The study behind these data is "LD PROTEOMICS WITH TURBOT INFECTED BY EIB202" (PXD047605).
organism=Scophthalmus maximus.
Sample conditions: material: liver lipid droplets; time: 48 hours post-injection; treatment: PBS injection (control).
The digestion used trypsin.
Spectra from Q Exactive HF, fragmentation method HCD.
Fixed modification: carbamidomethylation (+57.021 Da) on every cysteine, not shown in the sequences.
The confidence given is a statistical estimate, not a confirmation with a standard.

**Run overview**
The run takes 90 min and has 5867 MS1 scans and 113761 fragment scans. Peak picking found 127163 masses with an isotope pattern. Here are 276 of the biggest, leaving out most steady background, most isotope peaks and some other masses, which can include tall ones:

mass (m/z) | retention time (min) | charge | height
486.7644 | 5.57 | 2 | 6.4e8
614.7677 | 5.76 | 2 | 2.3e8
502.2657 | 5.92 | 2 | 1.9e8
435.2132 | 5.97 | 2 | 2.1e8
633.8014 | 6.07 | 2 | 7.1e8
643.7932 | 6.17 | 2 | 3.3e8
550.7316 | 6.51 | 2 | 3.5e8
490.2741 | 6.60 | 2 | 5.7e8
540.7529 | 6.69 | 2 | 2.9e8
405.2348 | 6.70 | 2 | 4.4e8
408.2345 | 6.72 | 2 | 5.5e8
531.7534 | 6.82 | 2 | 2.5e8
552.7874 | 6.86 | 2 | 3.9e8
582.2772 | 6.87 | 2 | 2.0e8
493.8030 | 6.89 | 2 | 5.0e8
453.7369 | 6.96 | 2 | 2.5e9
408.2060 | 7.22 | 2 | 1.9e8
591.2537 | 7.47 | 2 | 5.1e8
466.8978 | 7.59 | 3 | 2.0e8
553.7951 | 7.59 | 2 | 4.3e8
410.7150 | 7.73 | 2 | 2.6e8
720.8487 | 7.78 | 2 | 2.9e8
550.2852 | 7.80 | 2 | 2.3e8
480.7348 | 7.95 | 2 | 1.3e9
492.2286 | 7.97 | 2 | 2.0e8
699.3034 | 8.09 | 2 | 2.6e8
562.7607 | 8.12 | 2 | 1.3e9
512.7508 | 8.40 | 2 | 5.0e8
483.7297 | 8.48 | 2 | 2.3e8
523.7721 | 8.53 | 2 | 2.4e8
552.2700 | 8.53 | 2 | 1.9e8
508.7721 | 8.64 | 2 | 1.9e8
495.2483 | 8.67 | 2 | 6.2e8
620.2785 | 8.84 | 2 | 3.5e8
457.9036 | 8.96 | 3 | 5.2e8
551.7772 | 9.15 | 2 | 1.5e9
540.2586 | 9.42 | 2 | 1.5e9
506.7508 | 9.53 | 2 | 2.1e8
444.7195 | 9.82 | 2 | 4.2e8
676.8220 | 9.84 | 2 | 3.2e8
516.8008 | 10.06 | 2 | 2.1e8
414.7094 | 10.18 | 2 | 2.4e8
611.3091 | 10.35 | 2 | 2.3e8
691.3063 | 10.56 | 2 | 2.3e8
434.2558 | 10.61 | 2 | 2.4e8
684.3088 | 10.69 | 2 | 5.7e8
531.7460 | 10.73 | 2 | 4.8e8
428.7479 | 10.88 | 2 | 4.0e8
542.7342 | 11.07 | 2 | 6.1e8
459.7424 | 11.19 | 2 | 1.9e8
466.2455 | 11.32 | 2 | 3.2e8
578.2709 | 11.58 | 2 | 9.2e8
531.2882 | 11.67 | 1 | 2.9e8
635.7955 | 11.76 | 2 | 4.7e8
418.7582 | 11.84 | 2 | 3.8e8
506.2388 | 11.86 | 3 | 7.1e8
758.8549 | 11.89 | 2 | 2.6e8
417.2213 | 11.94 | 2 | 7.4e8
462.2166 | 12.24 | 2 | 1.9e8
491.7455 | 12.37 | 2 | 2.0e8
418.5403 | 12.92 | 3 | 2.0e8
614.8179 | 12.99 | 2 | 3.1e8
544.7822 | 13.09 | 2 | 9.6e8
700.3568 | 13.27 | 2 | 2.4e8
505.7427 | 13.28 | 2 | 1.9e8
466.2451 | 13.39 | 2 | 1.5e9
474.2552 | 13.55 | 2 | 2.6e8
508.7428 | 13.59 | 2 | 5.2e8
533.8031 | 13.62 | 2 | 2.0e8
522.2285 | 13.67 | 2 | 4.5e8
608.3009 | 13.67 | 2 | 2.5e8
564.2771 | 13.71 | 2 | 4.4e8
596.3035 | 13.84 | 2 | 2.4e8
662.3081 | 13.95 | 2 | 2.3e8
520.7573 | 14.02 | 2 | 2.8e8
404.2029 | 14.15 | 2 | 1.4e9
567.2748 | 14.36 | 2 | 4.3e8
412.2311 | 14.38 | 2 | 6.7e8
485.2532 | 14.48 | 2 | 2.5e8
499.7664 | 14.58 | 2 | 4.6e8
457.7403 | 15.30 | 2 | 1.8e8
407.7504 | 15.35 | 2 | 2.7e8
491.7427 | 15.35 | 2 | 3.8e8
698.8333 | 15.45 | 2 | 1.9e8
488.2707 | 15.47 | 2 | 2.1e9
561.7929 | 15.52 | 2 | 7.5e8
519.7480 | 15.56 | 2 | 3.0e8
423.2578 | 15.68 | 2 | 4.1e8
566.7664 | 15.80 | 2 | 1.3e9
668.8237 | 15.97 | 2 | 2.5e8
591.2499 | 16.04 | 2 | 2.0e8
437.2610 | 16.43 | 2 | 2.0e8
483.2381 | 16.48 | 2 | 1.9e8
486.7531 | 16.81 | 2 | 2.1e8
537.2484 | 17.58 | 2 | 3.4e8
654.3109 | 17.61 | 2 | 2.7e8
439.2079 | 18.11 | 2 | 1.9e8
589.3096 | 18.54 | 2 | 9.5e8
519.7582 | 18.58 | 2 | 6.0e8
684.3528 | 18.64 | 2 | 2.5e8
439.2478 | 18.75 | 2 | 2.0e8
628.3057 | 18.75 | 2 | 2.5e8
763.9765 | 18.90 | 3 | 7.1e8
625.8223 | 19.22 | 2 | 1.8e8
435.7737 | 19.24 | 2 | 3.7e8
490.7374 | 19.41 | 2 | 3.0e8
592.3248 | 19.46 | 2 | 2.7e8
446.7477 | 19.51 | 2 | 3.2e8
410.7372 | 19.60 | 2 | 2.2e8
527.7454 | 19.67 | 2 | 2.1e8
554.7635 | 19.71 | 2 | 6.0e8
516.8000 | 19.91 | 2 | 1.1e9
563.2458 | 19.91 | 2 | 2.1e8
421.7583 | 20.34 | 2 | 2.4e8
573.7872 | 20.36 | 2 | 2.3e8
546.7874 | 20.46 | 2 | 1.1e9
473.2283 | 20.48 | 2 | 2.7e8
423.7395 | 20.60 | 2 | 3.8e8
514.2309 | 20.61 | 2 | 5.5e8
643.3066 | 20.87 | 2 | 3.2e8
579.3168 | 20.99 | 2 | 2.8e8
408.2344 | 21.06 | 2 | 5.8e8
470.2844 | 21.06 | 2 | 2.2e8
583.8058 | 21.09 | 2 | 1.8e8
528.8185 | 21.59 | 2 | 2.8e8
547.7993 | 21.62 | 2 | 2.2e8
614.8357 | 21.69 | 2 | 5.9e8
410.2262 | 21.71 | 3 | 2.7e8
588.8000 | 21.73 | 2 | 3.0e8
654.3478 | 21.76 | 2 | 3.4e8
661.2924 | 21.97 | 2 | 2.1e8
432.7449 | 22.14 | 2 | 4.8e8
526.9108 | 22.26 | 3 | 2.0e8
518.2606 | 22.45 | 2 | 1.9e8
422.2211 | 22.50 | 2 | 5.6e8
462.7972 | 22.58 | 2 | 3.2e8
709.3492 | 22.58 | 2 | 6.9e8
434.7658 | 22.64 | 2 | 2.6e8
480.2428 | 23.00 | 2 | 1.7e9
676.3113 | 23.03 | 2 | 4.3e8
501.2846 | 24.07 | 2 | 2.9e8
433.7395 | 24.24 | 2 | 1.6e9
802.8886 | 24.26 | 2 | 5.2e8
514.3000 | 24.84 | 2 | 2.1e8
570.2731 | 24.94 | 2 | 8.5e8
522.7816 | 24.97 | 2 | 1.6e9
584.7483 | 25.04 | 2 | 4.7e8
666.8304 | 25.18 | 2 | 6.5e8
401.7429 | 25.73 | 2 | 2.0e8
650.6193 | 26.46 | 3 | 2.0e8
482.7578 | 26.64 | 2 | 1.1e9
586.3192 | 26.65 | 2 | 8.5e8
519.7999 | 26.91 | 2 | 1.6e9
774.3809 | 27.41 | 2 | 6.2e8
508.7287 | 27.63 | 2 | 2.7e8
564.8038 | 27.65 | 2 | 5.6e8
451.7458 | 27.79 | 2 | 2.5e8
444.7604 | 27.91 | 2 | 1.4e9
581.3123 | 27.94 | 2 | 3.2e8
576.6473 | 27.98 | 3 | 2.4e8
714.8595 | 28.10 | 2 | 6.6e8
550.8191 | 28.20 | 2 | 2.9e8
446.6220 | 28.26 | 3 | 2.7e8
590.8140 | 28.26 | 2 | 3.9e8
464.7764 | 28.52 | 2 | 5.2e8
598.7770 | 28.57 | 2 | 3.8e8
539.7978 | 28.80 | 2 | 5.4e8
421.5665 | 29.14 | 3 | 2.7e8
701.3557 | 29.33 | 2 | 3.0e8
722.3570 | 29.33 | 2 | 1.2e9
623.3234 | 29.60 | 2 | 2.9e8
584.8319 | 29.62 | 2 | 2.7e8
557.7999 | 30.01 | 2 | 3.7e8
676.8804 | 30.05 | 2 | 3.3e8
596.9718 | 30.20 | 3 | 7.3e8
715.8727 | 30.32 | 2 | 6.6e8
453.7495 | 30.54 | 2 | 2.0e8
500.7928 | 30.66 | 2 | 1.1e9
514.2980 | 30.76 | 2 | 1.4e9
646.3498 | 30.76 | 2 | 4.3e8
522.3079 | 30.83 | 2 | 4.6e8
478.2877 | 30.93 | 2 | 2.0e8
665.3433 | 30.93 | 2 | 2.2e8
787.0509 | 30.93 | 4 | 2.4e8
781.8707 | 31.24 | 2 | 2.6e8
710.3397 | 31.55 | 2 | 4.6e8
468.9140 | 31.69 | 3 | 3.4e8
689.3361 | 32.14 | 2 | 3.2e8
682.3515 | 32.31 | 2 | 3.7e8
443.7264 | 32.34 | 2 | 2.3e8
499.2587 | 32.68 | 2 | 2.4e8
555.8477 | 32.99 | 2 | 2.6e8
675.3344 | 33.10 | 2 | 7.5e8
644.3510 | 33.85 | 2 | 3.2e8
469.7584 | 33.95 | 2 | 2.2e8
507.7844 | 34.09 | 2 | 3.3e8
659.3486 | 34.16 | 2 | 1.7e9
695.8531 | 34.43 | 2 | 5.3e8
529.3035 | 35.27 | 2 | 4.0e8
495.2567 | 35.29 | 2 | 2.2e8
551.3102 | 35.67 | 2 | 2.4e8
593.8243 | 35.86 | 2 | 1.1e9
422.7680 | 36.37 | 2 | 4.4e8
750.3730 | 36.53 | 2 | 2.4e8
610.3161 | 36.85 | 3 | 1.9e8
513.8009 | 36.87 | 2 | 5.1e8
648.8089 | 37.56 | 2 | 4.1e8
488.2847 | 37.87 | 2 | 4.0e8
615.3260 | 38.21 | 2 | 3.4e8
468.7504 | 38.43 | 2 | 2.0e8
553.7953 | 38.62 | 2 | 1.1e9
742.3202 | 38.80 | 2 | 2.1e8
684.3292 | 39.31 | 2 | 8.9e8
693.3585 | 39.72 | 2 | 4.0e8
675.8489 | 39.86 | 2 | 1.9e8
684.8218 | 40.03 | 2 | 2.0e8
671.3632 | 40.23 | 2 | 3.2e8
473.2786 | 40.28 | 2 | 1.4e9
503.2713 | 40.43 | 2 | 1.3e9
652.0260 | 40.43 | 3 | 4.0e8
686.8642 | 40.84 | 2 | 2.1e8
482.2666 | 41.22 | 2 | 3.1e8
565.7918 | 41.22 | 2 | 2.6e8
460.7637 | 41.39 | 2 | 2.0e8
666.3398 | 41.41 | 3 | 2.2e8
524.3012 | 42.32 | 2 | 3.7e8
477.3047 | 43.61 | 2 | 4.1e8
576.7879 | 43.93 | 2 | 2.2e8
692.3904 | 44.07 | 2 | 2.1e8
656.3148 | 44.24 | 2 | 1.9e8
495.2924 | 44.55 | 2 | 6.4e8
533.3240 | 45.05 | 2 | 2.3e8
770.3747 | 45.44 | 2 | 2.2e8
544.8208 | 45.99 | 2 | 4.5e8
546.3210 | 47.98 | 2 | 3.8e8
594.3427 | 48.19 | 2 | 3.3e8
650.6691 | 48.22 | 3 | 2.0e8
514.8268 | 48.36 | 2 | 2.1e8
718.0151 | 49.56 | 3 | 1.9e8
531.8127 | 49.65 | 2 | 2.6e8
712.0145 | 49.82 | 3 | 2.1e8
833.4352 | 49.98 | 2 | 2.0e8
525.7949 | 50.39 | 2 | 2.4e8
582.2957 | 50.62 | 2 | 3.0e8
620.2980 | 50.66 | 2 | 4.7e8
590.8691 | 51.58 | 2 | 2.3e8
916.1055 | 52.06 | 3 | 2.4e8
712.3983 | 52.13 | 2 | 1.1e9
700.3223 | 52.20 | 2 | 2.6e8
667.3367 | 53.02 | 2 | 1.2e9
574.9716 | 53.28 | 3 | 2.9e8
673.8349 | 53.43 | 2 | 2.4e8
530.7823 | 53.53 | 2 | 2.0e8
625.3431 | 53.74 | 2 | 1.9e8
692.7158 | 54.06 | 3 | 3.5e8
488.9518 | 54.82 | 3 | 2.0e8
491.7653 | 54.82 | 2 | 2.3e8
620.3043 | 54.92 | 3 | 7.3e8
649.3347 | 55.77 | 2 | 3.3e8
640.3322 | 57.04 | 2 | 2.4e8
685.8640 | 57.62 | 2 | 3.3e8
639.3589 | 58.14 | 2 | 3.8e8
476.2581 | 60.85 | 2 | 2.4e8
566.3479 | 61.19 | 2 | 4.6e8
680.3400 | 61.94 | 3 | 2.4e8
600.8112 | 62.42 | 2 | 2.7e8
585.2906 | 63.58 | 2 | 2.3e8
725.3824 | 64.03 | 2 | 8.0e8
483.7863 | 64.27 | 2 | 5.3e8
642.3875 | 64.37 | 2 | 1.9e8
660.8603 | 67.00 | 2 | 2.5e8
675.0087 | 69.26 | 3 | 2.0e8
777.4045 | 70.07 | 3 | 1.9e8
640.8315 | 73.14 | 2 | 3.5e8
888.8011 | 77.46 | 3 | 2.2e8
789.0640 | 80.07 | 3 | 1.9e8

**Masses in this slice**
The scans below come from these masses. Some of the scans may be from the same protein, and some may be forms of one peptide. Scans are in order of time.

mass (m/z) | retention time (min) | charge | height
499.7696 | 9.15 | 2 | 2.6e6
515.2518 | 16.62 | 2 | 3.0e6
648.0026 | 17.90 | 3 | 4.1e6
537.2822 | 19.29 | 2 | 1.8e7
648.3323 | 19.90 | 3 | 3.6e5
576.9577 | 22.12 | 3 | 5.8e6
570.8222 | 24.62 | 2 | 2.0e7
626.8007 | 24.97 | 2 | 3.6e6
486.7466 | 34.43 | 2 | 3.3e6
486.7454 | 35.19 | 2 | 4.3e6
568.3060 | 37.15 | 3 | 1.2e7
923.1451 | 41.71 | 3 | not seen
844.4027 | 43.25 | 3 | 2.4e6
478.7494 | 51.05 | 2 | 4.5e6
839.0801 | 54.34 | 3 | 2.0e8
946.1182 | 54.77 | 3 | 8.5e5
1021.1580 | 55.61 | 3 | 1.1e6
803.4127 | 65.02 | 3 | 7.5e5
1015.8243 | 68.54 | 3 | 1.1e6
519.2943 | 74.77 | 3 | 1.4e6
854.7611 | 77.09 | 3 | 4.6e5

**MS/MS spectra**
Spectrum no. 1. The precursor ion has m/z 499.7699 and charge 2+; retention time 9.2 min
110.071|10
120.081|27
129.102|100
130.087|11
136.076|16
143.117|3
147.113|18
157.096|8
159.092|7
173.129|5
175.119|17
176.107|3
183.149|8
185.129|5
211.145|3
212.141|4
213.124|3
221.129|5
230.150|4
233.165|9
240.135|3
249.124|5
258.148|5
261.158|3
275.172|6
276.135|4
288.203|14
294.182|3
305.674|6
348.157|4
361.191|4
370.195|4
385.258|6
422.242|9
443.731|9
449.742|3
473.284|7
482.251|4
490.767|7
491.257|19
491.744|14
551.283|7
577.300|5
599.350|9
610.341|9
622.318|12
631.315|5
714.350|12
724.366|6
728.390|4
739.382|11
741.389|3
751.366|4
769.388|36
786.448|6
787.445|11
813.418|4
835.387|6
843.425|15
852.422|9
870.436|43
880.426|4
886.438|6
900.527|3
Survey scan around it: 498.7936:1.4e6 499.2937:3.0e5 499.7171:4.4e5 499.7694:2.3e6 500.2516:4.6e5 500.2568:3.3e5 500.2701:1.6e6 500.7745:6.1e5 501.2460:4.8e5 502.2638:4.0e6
Peak identities: y1 147.113; y2 275.172; y3 422.242; y4 551.283; y5 622.318; y6 769.388; y7 870.436; b2 230.150; b5 577.300; b6 724.366; b7 852.422; y1-H2O 129.102; y1-NH3 130.087; y2-NH3 258.148; b2-H2O 212.141; b2-NH3 213.124; precursor-H2O^2 490.767; precursor-NH3^2 491.257; internal FAE 348.157; F immonium 120.081
Matches:
1. KTFAEFQK [very high]

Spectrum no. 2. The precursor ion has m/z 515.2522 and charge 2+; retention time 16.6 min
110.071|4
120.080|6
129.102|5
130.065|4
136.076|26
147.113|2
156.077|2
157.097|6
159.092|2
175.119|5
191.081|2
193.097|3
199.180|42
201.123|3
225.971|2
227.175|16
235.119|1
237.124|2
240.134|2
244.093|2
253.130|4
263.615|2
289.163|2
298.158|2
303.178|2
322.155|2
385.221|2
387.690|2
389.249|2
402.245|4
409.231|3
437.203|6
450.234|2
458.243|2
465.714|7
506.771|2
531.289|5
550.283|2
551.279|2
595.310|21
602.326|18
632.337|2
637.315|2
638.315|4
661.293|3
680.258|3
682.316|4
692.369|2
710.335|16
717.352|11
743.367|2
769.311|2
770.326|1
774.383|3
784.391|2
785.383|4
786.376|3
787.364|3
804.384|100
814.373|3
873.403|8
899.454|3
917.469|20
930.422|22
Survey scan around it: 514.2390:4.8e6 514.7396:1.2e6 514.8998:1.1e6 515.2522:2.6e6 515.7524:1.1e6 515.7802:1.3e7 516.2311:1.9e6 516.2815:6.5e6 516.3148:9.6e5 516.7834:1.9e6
Peak identities: y1 156.077; y2 253.130; y3 409.231; y4 595.310; y4^2 298.158; y5 710.335; y6 873.403; y6^2 437.203; y7 930.422; y7^2 465.714; b2 157.097; y2-H2O 235.119; a2 129.102; H immonium 110.071; Y immonium 136.076; W immonium 159.092
Matches:
1. VGYDWRPH [very high]

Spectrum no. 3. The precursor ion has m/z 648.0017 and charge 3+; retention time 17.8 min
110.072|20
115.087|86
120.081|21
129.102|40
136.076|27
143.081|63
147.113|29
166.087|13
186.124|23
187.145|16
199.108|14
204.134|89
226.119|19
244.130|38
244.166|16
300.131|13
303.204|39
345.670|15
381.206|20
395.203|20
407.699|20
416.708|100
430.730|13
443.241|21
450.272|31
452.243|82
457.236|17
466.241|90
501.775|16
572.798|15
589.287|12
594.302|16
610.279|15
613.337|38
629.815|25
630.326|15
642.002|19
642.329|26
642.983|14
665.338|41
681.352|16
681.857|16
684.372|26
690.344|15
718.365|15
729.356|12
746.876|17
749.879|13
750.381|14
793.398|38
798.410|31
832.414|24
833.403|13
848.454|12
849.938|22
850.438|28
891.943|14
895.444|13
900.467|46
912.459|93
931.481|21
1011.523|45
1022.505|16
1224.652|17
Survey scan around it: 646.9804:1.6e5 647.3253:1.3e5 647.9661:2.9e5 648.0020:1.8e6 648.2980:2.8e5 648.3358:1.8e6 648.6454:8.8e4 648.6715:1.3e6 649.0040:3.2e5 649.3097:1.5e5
Peak identities: y1 147.113; y2 204.134; y3 303.204; y4 450.272; y5 613.337; y6 684.372; y7 798.410; y8 912.459; y9 1011.523; y11 1224.652; y12^2 681.352; y13^2 749.879; y14^2 793.398; y15^2 849.938; y16^2 900.467; b2 143.081; b3 244.130; b7 718.365; b8 832.414; b8^2 416.708; b9 931.481; b9^2 466.241; b11^2 572.798; b12^2 629.815; b13^2 665.338; b14^2 746.876; y1-H2O 129.102; y2-H2O 186.124; y8-NH3 895.444; y16-NH3^2 891.943; b3-H2O 226.119; b8-H2O^2 407.699; b9-H2O^2 457.236; a2 115.087; precursor-H2O^3 642.002; precursor-NH3^3 642.329; internal NNA 300.131; H immonium 110.072; F immonium 120.081; Y immonium 136.076; y12^2 isotope 681.857; y13^2 isotope 750.381; y15^2 isotope 850.438
Matches:
1. AATLSHHNVVNNAYFVGK [very high]

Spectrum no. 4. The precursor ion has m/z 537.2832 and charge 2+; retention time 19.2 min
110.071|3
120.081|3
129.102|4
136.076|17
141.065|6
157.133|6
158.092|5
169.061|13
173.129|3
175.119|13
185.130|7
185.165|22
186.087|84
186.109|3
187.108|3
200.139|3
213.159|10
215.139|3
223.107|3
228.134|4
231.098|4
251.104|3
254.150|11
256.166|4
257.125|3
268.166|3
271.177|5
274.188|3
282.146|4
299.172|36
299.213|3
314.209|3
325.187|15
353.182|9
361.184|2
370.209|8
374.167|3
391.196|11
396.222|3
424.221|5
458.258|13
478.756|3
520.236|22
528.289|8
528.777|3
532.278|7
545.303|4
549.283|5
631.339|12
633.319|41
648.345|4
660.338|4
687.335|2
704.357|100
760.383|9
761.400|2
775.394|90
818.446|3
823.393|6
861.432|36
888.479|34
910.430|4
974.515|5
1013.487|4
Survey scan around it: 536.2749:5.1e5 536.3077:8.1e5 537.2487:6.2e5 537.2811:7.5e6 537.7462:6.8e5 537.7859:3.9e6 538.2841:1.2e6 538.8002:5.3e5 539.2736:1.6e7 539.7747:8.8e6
Peak identities: y1 175.119; y3 391.196; y4 520.236; y5 633.319; y6 704.357; y7 775.394; y8 888.479; b2 186.087; b3 299.172; b4 370.209; y3-NH3 374.167; y6-NH3 687.335; b2-NH3 169.061; b3-NH3 282.146; b4-NH3 353.182; b5-NH3 424.221; a2 158.092; a3 271.177; internal LA-CO 157.133; internal LA 185.130; internal NL-CO 200.139; internal NL 228.134; internal LAA 256.166
Matches:
1. ANLAALESER [very high]

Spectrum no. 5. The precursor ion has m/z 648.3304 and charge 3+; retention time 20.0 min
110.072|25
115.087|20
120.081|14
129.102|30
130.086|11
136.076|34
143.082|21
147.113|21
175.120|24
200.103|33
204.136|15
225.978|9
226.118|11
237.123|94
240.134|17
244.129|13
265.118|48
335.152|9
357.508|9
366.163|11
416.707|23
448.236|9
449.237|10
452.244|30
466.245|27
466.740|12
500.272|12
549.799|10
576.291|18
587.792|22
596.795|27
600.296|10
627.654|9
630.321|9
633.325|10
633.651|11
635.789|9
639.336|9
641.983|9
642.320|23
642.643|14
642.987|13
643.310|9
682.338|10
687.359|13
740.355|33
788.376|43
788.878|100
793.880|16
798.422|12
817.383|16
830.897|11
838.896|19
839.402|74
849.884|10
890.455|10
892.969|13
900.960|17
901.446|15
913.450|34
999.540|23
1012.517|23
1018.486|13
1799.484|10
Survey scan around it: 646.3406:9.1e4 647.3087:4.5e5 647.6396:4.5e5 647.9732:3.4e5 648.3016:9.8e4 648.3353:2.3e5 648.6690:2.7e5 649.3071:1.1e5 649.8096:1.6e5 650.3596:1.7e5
Compared with scan 3, the neutral mass is about 0.99 Da heavier. Shared peaks include that scan's b2, b3, b8^2, b9^2, y1, y2 and y7. Shifted by that mass, divided by the ion's charge: that scan's b12^2 to 630.321, y8 to 913.450, y9 to 1012.517, y14^2 to 793.880, y16^2 to 900.960.
Peak identities: y1 147.113; y2 204.136; y7 798.422; y8 913.450; y9 1012.517; y14^2 793.880; y16^2 900.960; b2 143.082; b3 244.129; b8^2 416.707; b9^2 466.245; b12^2 630.321; y1-H2O 129.102; y1-NH3 130.086; b3-H2O 226.118; a2 115.087; precursor-H2O^3 642.320; H immonium 110.072; F immonium 120.081; Y immonium 136.076
Matches:
1. AATLSHHNVVN(+0.98)NAYFVGK [high]

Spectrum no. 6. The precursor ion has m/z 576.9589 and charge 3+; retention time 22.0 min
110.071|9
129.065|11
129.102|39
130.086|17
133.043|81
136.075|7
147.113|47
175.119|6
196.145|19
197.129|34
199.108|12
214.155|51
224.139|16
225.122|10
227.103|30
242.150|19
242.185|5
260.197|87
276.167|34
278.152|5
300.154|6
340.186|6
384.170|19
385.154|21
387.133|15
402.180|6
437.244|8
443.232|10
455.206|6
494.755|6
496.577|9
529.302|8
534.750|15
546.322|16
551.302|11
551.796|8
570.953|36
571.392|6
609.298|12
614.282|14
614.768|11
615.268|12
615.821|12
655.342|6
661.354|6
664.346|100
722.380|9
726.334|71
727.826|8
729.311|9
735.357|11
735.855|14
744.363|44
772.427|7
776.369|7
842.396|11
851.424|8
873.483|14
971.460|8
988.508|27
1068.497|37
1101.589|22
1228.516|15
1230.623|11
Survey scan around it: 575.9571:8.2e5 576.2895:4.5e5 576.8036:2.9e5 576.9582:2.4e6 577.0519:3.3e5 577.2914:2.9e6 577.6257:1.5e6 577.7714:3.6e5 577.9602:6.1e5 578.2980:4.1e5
Peak identities: y1 147.113; y2 260.197; y5 529.302; y7 772.427; y8 873.483; y8^2 437.244; y9 988.508; y9^2 494.755; y10 1101.589; y10^2 551.302; y11 1230.623; y11^2 615.821; y12^2 664.346; y12^3 443.232; y13^2 744.363; y13^3 496.577; b2 242.150; b3 402.180; y1-H2O 129.102; y1-NH3 130.086; y2-H2O 242.185; y12-H2O^2 655.342; y13-H2O^2 735.357; y13-NH3^2 735.855; b2-H2O 224.139; b2-NH3 225.122; b3-H2O 384.170; b3-NH3 385.154; b13-H2O^2 726.334; a2 214.155; precursor-H2O^3 570.953; internal PE-CO 199.108; internal PE 227.103; internal PEI 340.186; internal CPE 387.133; C(cam) immonium 133.043
Matches:
1. QICPEIDTSRPGDIK [very high]

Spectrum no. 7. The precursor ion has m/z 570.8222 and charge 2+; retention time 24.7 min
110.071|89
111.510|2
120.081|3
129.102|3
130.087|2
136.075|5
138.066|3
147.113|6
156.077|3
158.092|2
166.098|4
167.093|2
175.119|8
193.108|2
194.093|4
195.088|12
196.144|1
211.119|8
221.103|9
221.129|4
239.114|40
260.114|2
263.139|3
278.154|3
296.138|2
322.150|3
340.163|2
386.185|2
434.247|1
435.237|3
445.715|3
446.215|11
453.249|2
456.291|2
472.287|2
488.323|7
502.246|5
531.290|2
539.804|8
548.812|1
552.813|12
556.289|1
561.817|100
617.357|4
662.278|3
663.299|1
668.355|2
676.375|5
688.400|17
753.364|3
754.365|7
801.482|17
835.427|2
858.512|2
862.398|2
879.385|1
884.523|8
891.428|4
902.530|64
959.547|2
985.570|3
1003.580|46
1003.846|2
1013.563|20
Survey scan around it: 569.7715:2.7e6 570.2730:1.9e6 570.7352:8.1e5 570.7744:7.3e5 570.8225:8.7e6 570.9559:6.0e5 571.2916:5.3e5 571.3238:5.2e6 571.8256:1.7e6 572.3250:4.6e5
Peak identities: y1 175.119; y4 488.323; y5 617.357; y6 688.400; y7 801.482; y8 902.530; y9 1003.580; b2 239.114; b3 340.163; b4 453.249; y1-NH3 158.092; y8-H2O 884.523; y9-H2O 985.570; b2-H2O 221.103; b3-H2O 322.150; b4-H2O 435.237; b8-H2O 835.427; a2 211.119; precursor-H2O^2 561.817; H immonium 110.071
Matches:
1. HTTIAESLLR [very high]

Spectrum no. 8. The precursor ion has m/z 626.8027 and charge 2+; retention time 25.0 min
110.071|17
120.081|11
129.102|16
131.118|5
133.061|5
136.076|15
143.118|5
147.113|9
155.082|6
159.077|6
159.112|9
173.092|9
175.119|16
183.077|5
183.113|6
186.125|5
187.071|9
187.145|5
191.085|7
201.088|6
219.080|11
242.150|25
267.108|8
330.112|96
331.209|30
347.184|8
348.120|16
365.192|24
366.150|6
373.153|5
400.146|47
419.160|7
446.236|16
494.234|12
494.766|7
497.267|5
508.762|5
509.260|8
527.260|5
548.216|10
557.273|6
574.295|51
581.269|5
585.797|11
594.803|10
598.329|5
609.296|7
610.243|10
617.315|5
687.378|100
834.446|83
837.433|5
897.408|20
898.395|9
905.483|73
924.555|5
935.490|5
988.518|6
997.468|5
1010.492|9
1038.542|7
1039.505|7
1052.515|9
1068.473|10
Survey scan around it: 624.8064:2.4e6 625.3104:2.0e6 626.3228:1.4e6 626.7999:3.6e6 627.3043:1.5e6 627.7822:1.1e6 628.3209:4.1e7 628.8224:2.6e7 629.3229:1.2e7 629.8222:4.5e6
Peak identities: y1 175.119; y3 331.209; y4 446.236; y5 574.295; y6 687.378; y7 834.446; y8 905.483; y9 1052.515; b2 201.088; b3 348.120; b4 419.160; y5-NH3 557.273; y9-CH4SO 988.518; b2-H2O 183.077; b3-H2O 330.112; b5-H2O 548.216; a2 173.092; precursor-CH4SO^2 594.803; internal AM(+15.99)-CO 191.085; internal AM(+15.99) 219.080; internal LQ 242.150; internal M(+15.99)AF 366.150; F immonium 120.081
Matches:
1. EAM(+15.99)AFLQDGVR [very high]

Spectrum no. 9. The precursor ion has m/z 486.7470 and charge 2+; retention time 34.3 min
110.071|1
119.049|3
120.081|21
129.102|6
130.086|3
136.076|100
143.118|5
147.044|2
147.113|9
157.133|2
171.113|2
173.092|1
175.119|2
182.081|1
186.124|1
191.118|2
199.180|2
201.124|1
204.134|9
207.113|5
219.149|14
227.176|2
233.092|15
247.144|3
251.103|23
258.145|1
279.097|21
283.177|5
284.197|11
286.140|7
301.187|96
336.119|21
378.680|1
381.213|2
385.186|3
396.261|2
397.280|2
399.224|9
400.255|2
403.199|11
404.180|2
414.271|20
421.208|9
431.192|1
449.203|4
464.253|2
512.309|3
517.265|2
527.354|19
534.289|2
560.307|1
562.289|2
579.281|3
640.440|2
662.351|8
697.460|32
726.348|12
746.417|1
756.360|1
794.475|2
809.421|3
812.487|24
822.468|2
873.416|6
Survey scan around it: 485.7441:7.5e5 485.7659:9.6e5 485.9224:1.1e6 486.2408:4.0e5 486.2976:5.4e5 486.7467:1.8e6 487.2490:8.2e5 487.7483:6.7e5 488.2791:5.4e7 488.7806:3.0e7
Peak identities: y1 147.113; y4 464.253; y5 579.281; y6 726.348; y7 873.416; b2 247.144; y1-H2O 129.102; y1-NH3 130.086; y4-CH4SO 400.255; y6-CH4SO 662.351; y7-CH4SO 809.421; a2 219.149; F immonium 120.081
Matches:
1. VFFDM(+15.99)GIK [high]

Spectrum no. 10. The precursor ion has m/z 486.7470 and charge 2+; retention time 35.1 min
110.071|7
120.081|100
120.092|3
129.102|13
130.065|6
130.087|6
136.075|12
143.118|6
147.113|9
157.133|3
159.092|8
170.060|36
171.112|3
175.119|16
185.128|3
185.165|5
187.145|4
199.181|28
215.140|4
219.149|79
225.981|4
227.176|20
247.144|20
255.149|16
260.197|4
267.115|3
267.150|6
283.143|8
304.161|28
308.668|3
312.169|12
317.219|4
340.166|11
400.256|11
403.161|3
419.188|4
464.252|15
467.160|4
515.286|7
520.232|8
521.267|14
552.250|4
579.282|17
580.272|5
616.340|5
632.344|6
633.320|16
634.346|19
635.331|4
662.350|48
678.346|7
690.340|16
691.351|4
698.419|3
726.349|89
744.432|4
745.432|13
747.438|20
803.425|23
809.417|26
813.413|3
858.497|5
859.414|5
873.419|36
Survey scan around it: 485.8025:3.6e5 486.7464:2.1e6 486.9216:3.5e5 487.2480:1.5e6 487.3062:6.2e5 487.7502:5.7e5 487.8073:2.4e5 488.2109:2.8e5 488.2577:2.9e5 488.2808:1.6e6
The same precursor as scan 9. Recurring here: that scan's b2, y1, y4, y5, y6 and y7.
Peak identities: y1 147.113; y2 260.197; y3 317.219; y4 464.252; y5 579.282; y6 726.349; y7 873.419; b2 247.144; y1-H2O 129.102; y1-NH3 130.087; y4-CH4SO 400.256; y5-CH4SO 515.286; y6-CH4SO 662.350; y7-CH4SO 809.417; a2 219.149; internal GI-CO 143.118; internal GI 171.112; internal FDM(+15.99)G 467.160; F immonium 120.081
Matches:
1. VFFDM(+15.99)GIK [very high]

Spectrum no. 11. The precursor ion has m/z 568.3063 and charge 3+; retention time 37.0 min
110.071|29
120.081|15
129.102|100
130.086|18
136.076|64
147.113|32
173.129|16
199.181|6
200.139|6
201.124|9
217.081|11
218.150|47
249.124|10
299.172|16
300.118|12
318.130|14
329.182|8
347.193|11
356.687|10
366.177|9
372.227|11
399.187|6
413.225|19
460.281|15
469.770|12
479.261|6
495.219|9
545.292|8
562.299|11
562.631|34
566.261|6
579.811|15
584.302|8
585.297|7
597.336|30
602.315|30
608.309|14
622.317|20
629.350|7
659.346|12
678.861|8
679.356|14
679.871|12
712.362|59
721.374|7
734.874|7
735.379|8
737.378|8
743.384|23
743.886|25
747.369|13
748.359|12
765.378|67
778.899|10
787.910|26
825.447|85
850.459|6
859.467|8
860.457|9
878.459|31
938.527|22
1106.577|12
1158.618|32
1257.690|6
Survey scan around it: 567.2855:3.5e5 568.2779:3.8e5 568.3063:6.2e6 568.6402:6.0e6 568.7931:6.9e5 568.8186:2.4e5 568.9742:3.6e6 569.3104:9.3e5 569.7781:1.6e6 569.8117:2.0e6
Peak identities: y1 147.113; y2 218.150; y3 347.193; y4 460.281; y5 597.336; y5^2 299.172; y6 712.362; y6^2 356.687; y7 825.447; y7^2 413.225; y8 938.527; y8^2 469.770; y10 1158.618; y10^2 579.811; y11 1257.690; y11^2 629.350; y12^2 679.871; y14^2 787.910; b5 545.292; b6 602.315; b7 765.378; b8 878.459; b10 1106.577; b11^2 622.317; b12^2 678.861; b13^2 743.384; b14^2 778.899; y1-H2O 129.102; y1-NH3 130.086; y2-H2O 200.139; y2-NH3 201.124; y3-H2O 329.182; y13-H2O^2 735.379; b6-H2O 584.302; b7-H2O 747.369; b7-NH3 748.359; b8-H2O 860.457; b13-NH3^2 734.874; a7 737.378; precursor-H2O^3 562.299; precursor-NH3^3 562.631; internal SE 217.081; internal SET-H2O 300.118; internal SET 318.130; internal LDH 366.177; internal ILDH 479.261; internal DHIE 495.219; H immonium 110.071; Y immonium 136.076; b13^2 isotope 743.886
Matches:
1. KSETVGYILDHIEAK [very high]

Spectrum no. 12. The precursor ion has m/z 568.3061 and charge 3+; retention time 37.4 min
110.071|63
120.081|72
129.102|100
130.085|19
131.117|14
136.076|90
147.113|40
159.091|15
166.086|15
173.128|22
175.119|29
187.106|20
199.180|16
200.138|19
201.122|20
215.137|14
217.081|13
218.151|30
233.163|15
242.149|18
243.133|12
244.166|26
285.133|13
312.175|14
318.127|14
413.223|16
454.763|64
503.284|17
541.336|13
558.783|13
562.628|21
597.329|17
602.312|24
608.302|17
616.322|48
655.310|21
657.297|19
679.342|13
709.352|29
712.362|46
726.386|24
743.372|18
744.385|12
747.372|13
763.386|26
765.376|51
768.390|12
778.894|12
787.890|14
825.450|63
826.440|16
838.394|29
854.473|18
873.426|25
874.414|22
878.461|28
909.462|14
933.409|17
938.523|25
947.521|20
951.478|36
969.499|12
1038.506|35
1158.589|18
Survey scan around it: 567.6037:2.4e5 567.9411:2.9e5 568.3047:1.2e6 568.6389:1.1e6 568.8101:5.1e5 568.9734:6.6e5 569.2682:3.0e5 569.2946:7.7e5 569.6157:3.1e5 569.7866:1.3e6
Same precursor as scan 11 and at about the same time. The peaks in common include scan 11's b14^2, y1, y2, y5, y6, y7, y7^2 and y8.
Peak identities: y1 147.113; y2 218.151; y5 597.329; y6 712.362; y7 825.450; y7^2 413.223; y8 938.523; y13^2 744.385; b6 602.312; b7 765.376; b8 878.461; b13^2 743.372; b14^2 778.894; y1-H2O 129.102; y1-NH3 130.085; y2-H2O 200.138; y2-NH3 201.122; b7-H2O 747.372; precursor-NH3^3 562.628; internal SET 318.127; H immonium 110.071; Y immonium 136.076
Matches:
1. KSETVGYILDHIEAK [very high]

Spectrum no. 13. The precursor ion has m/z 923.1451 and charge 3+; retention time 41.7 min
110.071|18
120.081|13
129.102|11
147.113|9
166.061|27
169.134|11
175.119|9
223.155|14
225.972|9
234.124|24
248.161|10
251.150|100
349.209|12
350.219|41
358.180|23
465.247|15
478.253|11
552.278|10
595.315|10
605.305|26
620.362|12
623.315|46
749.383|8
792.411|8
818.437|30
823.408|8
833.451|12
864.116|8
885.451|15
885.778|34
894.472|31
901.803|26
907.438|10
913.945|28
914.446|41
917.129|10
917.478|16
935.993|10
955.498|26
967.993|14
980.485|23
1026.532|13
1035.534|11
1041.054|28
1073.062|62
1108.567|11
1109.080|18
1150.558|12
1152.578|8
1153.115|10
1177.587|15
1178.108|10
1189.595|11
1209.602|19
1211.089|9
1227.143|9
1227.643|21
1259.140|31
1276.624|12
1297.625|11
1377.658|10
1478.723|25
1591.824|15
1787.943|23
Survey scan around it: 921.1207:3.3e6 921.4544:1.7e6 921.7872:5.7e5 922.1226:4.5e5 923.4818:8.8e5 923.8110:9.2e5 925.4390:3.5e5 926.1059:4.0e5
Peak identities: y1 175.119; y8 818.437; y9 955.498; y9^2 478.253; y10 1026.532; y11 1189.595; y12 1276.624; y13 1377.658; y14 1478.723; y15 1591.824; y17 1787.943; y17^2 894.472; y18^2 967.993; y20^2 1073.062; y21^2 1108.567; y23^2 1209.602; y24^2 1259.140; b2 251.150; b3 350.219; b4 465.247; b5 552.278; b6 623.315; b8 833.451; b9 980.485; y17-H2O^2 885.451; y18-CH4SO^2 935.993; y20-CH4SO^2 1041.054; y24-CH4SO^2 1227.143; b6-H2O 605.305; a2 223.155; precursor-CH4SO^3 901.803; precursor-H2O^3 917.129; precursor-NH3^3 917.478; internal PIM(+15.99) 358.180; H immonium 110.071; y24-CH4SO^2 isotope 1227.643
Matches:
1. IHVDSAPIM(+15.99)PVLTTSYAHGTSSTPLR [very high]

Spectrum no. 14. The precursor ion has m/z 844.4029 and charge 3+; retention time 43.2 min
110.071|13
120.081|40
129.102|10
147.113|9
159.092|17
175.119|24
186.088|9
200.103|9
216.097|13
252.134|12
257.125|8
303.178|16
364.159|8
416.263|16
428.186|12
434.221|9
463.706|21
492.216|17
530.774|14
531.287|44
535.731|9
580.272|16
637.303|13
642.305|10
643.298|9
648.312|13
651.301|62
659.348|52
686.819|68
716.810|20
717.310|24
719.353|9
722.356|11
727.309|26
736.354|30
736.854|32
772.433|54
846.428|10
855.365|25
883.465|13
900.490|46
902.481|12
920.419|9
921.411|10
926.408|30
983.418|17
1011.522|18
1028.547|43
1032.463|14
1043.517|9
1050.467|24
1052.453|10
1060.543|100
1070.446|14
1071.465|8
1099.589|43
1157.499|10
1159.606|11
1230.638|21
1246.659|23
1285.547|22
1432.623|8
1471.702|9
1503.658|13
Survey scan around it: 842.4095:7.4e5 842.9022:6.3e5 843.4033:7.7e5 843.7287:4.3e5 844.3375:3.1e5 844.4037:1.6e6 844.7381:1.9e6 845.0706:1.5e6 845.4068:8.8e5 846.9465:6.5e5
Peak identities: y1 175.119; y2 303.178; y3 416.263; y4 531.287; y5 659.348; y6 772.433; y7 900.490; y8 1028.547; y9 1099.589; y10 1246.659; b5 580.272; b6 727.309; b6^2 364.159; b7 855.365; b7^2 428.186; b8 926.408; b8^2 463.706; b9 983.418; b9^2 492.216; b10 1070.446; b10^2 535.731; b11 1157.499; b12 1285.547; b13 1432.623; b13^2 716.810; b14 1503.658; y7-NH3 883.465; y8-NH3 1011.522; b10-H2O 1052.453; internal QA 200.103; internal SQ 216.097; internal QQ 257.125; H immonium 110.071; F immonium 120.081; b13^2 isotope 717.310
Matches:
1. HLDDVM(+15.99)QAGSSQFAQQLQDLQR [very high]

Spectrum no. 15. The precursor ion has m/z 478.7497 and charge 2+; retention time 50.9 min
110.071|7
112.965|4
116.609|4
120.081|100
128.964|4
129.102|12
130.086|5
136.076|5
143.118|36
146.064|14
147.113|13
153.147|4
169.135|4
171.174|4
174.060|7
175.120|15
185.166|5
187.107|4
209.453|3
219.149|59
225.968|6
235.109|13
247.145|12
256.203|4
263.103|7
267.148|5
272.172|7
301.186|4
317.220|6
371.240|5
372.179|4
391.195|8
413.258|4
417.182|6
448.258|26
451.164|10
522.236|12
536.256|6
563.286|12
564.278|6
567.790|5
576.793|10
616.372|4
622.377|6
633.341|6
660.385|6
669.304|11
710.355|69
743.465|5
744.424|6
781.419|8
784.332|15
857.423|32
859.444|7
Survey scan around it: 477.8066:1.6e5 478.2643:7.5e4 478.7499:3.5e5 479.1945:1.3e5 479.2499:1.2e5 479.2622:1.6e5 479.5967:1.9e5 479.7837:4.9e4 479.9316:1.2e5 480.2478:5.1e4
Relative to scan 9, the neutral mass is about 15.99 Da lighter. Shared peaks include that scan's b2 and y1. Moved by the same mass: scan 9's y4 to 448.258, y5 to 563.286, y6 to 710.355, y7 to 857.423.
Peak identities: y1 147.113; y3 317.220; y4 448.258; y5 563.286; y6 710.355; y7 857.423; b2 247.145; y1-H2O 129.102; y1-NH3 130.086; a2 219.149; internal FD-CO 235.109; internal FD 263.103; internal DMGI 417.182; internal FDMG 451.164; F immonium 120.081
Matches:
1. VFFDMGIK [very high]

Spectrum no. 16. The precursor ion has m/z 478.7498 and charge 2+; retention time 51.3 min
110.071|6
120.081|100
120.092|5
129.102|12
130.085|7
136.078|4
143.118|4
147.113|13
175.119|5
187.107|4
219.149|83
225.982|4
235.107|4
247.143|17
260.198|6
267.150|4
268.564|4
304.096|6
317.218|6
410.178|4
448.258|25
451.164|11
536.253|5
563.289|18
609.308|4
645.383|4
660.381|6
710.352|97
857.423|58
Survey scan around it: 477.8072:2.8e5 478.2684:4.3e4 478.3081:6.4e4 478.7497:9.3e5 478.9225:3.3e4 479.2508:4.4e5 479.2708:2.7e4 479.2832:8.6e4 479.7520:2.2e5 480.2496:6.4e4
The same precursor as scan 15 and at about the same time. The peaks in common include scan 15's b2, y1, y3, y4, y5, y6 and y7.
Peak identities: y1 147.113; y2 260.198; y3 317.218; y4 448.258; y5 563.289; y6 710.352; y7 857.423; b2 247.143; y1-H2O 129.102; y1-NH3 130.085; a2 219.149; internal DMG 304.096; internal FDMG 451.164; F immonium 120.081
Matches:
1. VFFDMGIK [very high]

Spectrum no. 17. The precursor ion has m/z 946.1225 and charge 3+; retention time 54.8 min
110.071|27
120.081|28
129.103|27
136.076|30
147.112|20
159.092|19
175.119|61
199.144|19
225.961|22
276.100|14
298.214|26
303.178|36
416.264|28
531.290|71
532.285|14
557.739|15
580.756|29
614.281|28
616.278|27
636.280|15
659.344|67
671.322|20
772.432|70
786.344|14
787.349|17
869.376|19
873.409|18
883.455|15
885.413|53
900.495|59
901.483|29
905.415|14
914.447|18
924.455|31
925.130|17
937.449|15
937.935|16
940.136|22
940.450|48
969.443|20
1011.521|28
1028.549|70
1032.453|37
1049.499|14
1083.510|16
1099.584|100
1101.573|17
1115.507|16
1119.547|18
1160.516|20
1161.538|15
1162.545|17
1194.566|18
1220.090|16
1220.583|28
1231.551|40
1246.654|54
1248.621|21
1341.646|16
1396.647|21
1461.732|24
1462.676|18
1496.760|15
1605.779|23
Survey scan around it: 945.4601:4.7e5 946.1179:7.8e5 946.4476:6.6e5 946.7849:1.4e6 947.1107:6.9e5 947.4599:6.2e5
Compared with scan 14, the neutral mass is about 305.16 Da heavier. The peaks in common include scan 14's y3, y4, y5, y6, y7, y8, y9 and y10. Shifted by that mass, divided by the ion's charge: scan 14's b5 to 885.413 (b8 here), b6 to 1032.453 (b9 here), b7 to 1160.516 (b10 here), b7^2 to 580.756 (b10^2 here), b8 to 1231.551 (b11 here).
Peak identities: y1 175.119; y2 303.178; y3 416.264; y4 531.290; y5 659.344; y6 772.432; y7 900.495; y8 1028.549; y9 1099.584; y10 1246.654; y12 1461.732; y14 1605.779; y19^2 1083.510; b6 671.322; b7 786.344; b8 885.413; b9 1032.453; b10 1160.516; b10^2 580.756; b11 1231.551; b11^2 616.278; b16^2 869.376; y7-NH3 883.455; y8-NH3 1011.521; b12-NH3^2 636.280; precursor-NH3^3 940.450; internal M(+15.99)Q 276.100; H immonium 110.071; F immonium 120.081
Matches:
1. GTFHLDDVM(+15.99)QAGSSQFAQQLQDLQR [high]

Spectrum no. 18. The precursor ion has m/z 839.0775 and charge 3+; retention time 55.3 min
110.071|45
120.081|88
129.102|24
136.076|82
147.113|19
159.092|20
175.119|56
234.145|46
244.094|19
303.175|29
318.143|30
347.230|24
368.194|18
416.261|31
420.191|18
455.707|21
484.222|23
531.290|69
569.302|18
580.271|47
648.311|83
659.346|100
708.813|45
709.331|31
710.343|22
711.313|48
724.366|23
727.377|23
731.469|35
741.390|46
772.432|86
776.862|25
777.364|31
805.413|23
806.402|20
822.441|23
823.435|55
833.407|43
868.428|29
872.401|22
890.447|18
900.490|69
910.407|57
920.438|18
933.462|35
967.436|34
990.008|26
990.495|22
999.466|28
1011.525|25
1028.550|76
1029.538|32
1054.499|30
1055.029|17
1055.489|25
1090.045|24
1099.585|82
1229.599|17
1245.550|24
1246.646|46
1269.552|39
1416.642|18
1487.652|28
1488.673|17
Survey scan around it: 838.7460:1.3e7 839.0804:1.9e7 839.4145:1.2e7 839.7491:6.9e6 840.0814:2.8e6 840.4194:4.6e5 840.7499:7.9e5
Against scan 14, the neutral mass is about 15.98 Da lighter. The peaks in common include scan 14's y3, y4, y5, y6, y7, y8, y9 and y10. Shifted by that mass, divided by the ion's charge: scan 14's b7^2 to 420.191, b8^2 to 455.707, b9 to 967.436, b9^2 to 484.222, b12 to 1269.552.
Peak identities: y1 175.119; y2 303.175; y3 416.261; y4 531.290; y5 659.346; y6 772.432; y7 900.490; y8 1028.550; y9 1099.585; y10 1246.646; b5 580.271; b6 711.313; b7^2 420.191; b8 910.407; b8^2 455.707; b9 967.436; b9^2 484.222; b12 1269.552; b13^2 708.813; b14 1487.652; b16^2 872.401; y8-NH3 1011.525; precursor-NH3^3 833.407; internal QD 244.094; H immonium 110.071; F immonium 120.081
Matches:
1. HLDDVMQAGSSQFAQQLQDLQR [high]

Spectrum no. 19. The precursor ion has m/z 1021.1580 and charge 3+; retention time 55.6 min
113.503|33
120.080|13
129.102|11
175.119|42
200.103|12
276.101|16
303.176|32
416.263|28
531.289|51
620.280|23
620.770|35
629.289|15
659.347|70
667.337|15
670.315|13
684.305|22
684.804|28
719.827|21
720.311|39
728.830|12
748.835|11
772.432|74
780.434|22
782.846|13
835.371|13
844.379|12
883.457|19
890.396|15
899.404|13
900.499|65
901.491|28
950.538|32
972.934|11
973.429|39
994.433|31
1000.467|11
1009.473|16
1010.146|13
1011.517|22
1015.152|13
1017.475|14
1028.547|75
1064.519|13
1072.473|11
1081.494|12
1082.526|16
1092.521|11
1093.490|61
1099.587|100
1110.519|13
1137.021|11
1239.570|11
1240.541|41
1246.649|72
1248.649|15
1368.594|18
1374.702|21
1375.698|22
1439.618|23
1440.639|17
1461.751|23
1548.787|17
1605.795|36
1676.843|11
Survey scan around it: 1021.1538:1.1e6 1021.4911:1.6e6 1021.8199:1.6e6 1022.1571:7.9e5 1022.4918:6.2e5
Relative to scan 17, the neutral mass is about 225.11 Da heavier. Shared peaks include that scan's y5, y6, y7, y8, y9, y10, y12 and y14. Shifted by that mass, divided by the ion's charge: scan 17's b8 to 1110.519 (b10 here), b11^2 to 728.830 (b13^2 here).
Peak identities: y1 175.119; y2 303.176; y3 416.263; y4 531.289; y5 659.347; y6 772.432; y7 900.499; y8 1028.547; y9 1099.587; y10 1246.649; y11 1374.702; y12 1461.751; y13 1548.787; y14 1605.795; y15 1676.843; b10 1110.519; b11^2 629.289; b13^2 728.830; b16^2 844.379; b19^2 1017.475; b20^2 1081.494; y7-NH3 883.457; y8-NH3 1011.517; b9-NH3 994.433; b10-H2O 1092.521; b10-NH3 1093.490; b11-H2O 1239.570; b11-NH3 1240.541; b11-H2O^2 620.280; b11-NH3^2 620.770; b12-NH3 1368.594; b12-H2O^2 684.305; b12-NH3^2 684.804; b13-NH3 1439.618; b13-H2O^2 719.827; b13-NH3^2 720.311; b14-NH3^2 748.835; b16-H2O^2 835.371; b17-H2O^2 899.404; b18-H2O^2 972.934; b18-NH3^2 973.429; b20-H2O^2 1072.473; b21-NH3^2 1137.021; a10 1082.526; precursor-H2O^3 1015.152; internal QA 200.103; internal M(+15.99)Q 276.101; F immonium 120.080; y11 isotope 1375.698
Matches:
1. QPGTFHLDDVM(+15.99)QAGSSQFAQQLQDLQR [very high]

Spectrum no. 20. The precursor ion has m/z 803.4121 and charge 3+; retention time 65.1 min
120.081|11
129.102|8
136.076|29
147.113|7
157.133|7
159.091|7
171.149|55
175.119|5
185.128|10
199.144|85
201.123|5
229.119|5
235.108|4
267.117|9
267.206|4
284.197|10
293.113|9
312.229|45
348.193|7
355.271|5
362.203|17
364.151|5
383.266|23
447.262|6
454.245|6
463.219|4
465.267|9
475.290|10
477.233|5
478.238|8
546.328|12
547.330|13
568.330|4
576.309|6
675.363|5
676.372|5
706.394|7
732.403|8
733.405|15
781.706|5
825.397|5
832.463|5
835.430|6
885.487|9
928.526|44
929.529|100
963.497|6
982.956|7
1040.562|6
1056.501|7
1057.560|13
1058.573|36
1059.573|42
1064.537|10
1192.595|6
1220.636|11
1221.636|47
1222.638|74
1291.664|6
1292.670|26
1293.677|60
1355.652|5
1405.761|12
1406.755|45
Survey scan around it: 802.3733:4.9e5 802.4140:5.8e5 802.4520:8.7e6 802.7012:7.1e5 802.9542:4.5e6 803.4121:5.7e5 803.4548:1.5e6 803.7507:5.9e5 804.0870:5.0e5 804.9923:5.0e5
Peak identities: y1 175.119; y6 706.394; y7 835.430; y8 963.497; y9 1064.537; y10 1192.595; y11 1355.652; b9 885.487; F immonium 120.081; Y immonium 136.076
Matches:
1. AGIIM(+15.99)VAVNPAYQTQEAEFALR [high]

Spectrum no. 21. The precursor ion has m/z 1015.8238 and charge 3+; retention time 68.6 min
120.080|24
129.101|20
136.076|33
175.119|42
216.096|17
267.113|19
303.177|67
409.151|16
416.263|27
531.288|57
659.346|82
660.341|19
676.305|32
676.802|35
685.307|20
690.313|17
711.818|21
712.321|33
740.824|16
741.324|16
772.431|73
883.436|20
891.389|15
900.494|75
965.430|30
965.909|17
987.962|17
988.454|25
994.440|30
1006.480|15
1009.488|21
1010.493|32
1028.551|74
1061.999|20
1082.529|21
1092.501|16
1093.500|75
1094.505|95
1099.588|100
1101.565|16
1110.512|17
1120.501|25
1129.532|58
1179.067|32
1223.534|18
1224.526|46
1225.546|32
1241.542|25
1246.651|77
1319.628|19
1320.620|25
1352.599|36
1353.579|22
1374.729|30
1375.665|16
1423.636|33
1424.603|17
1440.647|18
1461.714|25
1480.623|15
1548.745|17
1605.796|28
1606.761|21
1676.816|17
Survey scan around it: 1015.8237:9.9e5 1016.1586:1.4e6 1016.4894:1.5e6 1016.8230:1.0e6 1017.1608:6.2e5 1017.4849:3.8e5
Against scan 19, this peptide measures about 16.00 Da lighter. Recurring here: that scan's y6, y7, y8, y9, y10, y11, y14 and y15.
Peak identities: y1 175.119; y2 303.177; y3 416.263; y4 531.288; y5 659.346; y6 772.431; y7 900.494; y8 1028.551; y9 1099.588; y10 1246.651; y11 1374.729; y14 1605.796; y15 1676.816; b10 1110.512; b11 1241.542; b12^2 685.307; b13 1440.647; y18-NH3^2 1009.488; b9-NH3 994.440; b10-H2O 1092.501; b10-NH3 1093.500; b11-H2O 1223.534; b11-NH3 1224.526; b12-NH3 1352.599; b12-H2O^2 676.305; b12-NH3^2 676.802; b13-NH3 1423.636; b13-H2O^2 711.818; b13-NH3^2 712.321; b14-NH3^2 740.824; b17-H2O^2 891.389; b18-NH3^2 965.430; a10 1082.529; internal SQ 216.096; F immonium 120.080; b14-NH3^2 isotope 741.324; b10-NH3 isotope 1094.505
Matches:
1. QPGTFHLDDVMQAGSSQFAQQLQDLQR [very high]

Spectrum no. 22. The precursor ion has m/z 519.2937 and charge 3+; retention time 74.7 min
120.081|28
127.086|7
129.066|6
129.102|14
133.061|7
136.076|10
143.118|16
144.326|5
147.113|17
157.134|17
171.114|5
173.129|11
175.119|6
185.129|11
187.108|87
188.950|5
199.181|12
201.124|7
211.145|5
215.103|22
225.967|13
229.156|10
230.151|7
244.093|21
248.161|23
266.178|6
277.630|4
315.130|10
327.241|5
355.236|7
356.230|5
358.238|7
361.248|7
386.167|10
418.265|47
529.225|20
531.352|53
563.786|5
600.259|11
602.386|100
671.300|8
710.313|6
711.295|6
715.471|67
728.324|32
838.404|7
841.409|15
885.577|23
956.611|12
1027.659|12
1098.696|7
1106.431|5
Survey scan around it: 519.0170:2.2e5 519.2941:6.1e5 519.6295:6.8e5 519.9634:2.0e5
Peak identities: y1 147.113; y2 248.161; y3 361.248; y4 418.265; y5 531.352; y5^2 266.178; y6 602.386; y7 715.471; y7^2 358.238; y9 885.577; y10 956.611; y11 1027.659; y12 1098.696; b2 215.103; b5 529.225; b6 600.259; b7 671.300; b8 728.324; b9 841.409; y1-H2O 129.102; y2-H2O 230.151; y4-NH3^2 201.124; b8-H2O 710.313; b8-NH3 711.295; a2 187.108; internal AG 129.066; internal GL-CO 143.118; internal LA-CO 157.134; internal GL 171.114; internal LA 185.129; internal DQ 244.093; internal DQA 315.130; internal AGLL 355.236; internal DQAA 386.167
Matches:
1. DVDQAAAGLLALGLTK [very high]

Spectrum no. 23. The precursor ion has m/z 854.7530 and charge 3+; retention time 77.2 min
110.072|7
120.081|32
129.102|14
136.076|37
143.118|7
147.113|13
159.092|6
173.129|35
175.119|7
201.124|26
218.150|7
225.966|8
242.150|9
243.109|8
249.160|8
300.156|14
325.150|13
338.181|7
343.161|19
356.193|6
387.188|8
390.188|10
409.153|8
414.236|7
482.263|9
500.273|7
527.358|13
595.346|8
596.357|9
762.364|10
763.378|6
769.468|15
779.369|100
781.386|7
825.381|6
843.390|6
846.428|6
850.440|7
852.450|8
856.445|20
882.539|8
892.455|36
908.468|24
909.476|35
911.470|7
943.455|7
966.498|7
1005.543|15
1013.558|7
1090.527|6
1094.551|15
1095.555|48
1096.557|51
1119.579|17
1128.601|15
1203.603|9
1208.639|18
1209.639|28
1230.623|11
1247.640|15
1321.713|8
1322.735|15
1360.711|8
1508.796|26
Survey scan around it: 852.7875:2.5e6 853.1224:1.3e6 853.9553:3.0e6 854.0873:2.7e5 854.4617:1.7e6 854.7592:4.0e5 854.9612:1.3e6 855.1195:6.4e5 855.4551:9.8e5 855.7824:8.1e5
Peak identities: y1 147.113; y2 218.150; y5 527.358; y8 882.539; y10 1128.601; b3 409.153; y1-H2O 129.102; y2-NH3 201.124; F immonium 120.081; Y immonium 136.076
Matches:
1. CTFIYGTPTMYVDMINQPVLAK [high]

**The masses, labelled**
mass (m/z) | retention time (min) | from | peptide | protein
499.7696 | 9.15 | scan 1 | KTFAEFQK | Medium-chain acyl-CoA ligase ACSF2, mitochondrial (A0A2U9CNF9)
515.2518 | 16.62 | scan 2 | VGYDWRPH | Medium-chain acyl-CoA ligase ACSF2, mitochondrial (A0A2U9CNF9)
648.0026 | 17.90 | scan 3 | AATLSHHNVVNNAYFVGK | Medium-chain acyl-CoA ligase ACSF2, mitochondrial (A0A2U9CNF9)
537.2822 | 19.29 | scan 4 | ANLAALESER | Medium-chain acyl-CoA ligase ACSF2, mitochondrial (A0A2U9CNF9)
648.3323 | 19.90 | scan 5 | AATLSHHNVVN(+0.98)NAYFVGK | Medium-chain acyl-CoA ligase ACSF2, mitochondrial (A0A2U9CNF9)
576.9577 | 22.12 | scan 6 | QICPEIDTSRPGDIK | Medium-chain acyl-CoA ligase ACSF2, mitochondrial (A0A2U9CNF9)
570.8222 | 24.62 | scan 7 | HTTIAESLLR | Medium-chain acyl-CoA ligase ACSF2, mitochondrial (A0A2U9CNF9)
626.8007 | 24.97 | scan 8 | EAM(+15.99)AFLQDGVR | Medium-chain acyl-CoA ligase ACSF2, mitochondrial (A0A2U9CNF9)
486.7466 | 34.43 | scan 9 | VFFDM(+15.99)GIK | Medium-chain acyl-CoA ligase ACSF2, mitochondrial (A0A2U9CNF9)
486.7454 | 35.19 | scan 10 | VFFDM(+15.99)GIK | Medium-chain acyl-CoA ligase ACSF2, mitochondrial (A0A2U9CNF9)
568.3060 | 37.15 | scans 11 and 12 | KSETVGYILDHIEAK | Medium-chain acyl-CoA ligase ACSF2, mitochondrial (A0A2U9CNF9)
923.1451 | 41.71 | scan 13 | IHVDSAPIM(+15.99)PVLTTSYAHGTSSTPLR | Medium-chain acyl-CoA ligase ACSF2, mitochondrial (A0A2U9CNF9)
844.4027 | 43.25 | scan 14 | HLDDVM(+15.99)QAGSSQFAQQLQDLQR | Medium-chain acyl-CoA ligase ACSF2, mitochondrial (A0A2U9CNF9)
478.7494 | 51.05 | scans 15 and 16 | VFFDMGIK | Medium-chain acyl-CoA ligase ACSF2, mitochondrial (A0A2U9CNF9)
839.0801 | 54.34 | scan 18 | HLDDVMQAGSSQFAQQLQDLQR | Medium-chain acyl-CoA ligase ACSF2, mitochondrial (A0A2U9CNF9)
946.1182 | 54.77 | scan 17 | GTFHLDDVM(+15.99)QAGSSQFAQQLQDLQR | Medium-chain acyl-CoA ligase ACSF2, mitochondrial (A0A2U9CNF9)
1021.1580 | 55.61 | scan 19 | QPGTFHLDDVM(+15.99)QAGSSQFAQQLQDLQR | Medium-chain acyl-CoA ligase ACSF2, mitochondrial (A0A2U9CNF9)
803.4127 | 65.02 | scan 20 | AGIIM(+15.99)VAVNPAYQTQEAEFALR | Medium-chain acyl-CoA ligase ACSF2, mitochondrial (A0A2U9CNF9)
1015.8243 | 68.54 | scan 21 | QPGTFHLDDVMQAGSSQFAQQLQDLQR | Medium-chain acyl-CoA ligase ACSF2, mitochondrial (A0A2U9CNF9)
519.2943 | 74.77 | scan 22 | DVDQAAAGLLALGLTK | Medium-chain acyl-CoA ligase ACSF2, mitochondrial (A0A2U9CNF9)
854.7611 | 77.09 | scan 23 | CTFIYGTPTMYVDMINQPVLAK | Medium-chain acyl-CoA ligase ACSF2, mitochondrial (A0A2U9CNF9)

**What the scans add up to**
- Scans 1, 2, 3, 4, 5, 6, 7, 8, 9, 10, 11, 12, 13, 14, 15, 16, 17, 18, 19, 20, 21, 22 and 23: 16 peptides of Medium-chain acyl-CoA ligase ACSF2, mitochondrial (SMAX5B_020521, A0A2U9CNF9). These scans cover residues 702-737, 746-780, 804-825, 849-863, 880-906, 928-945, 947-954, 994-1025, 1049-1056 and 1083-1097 of its 1273 residues.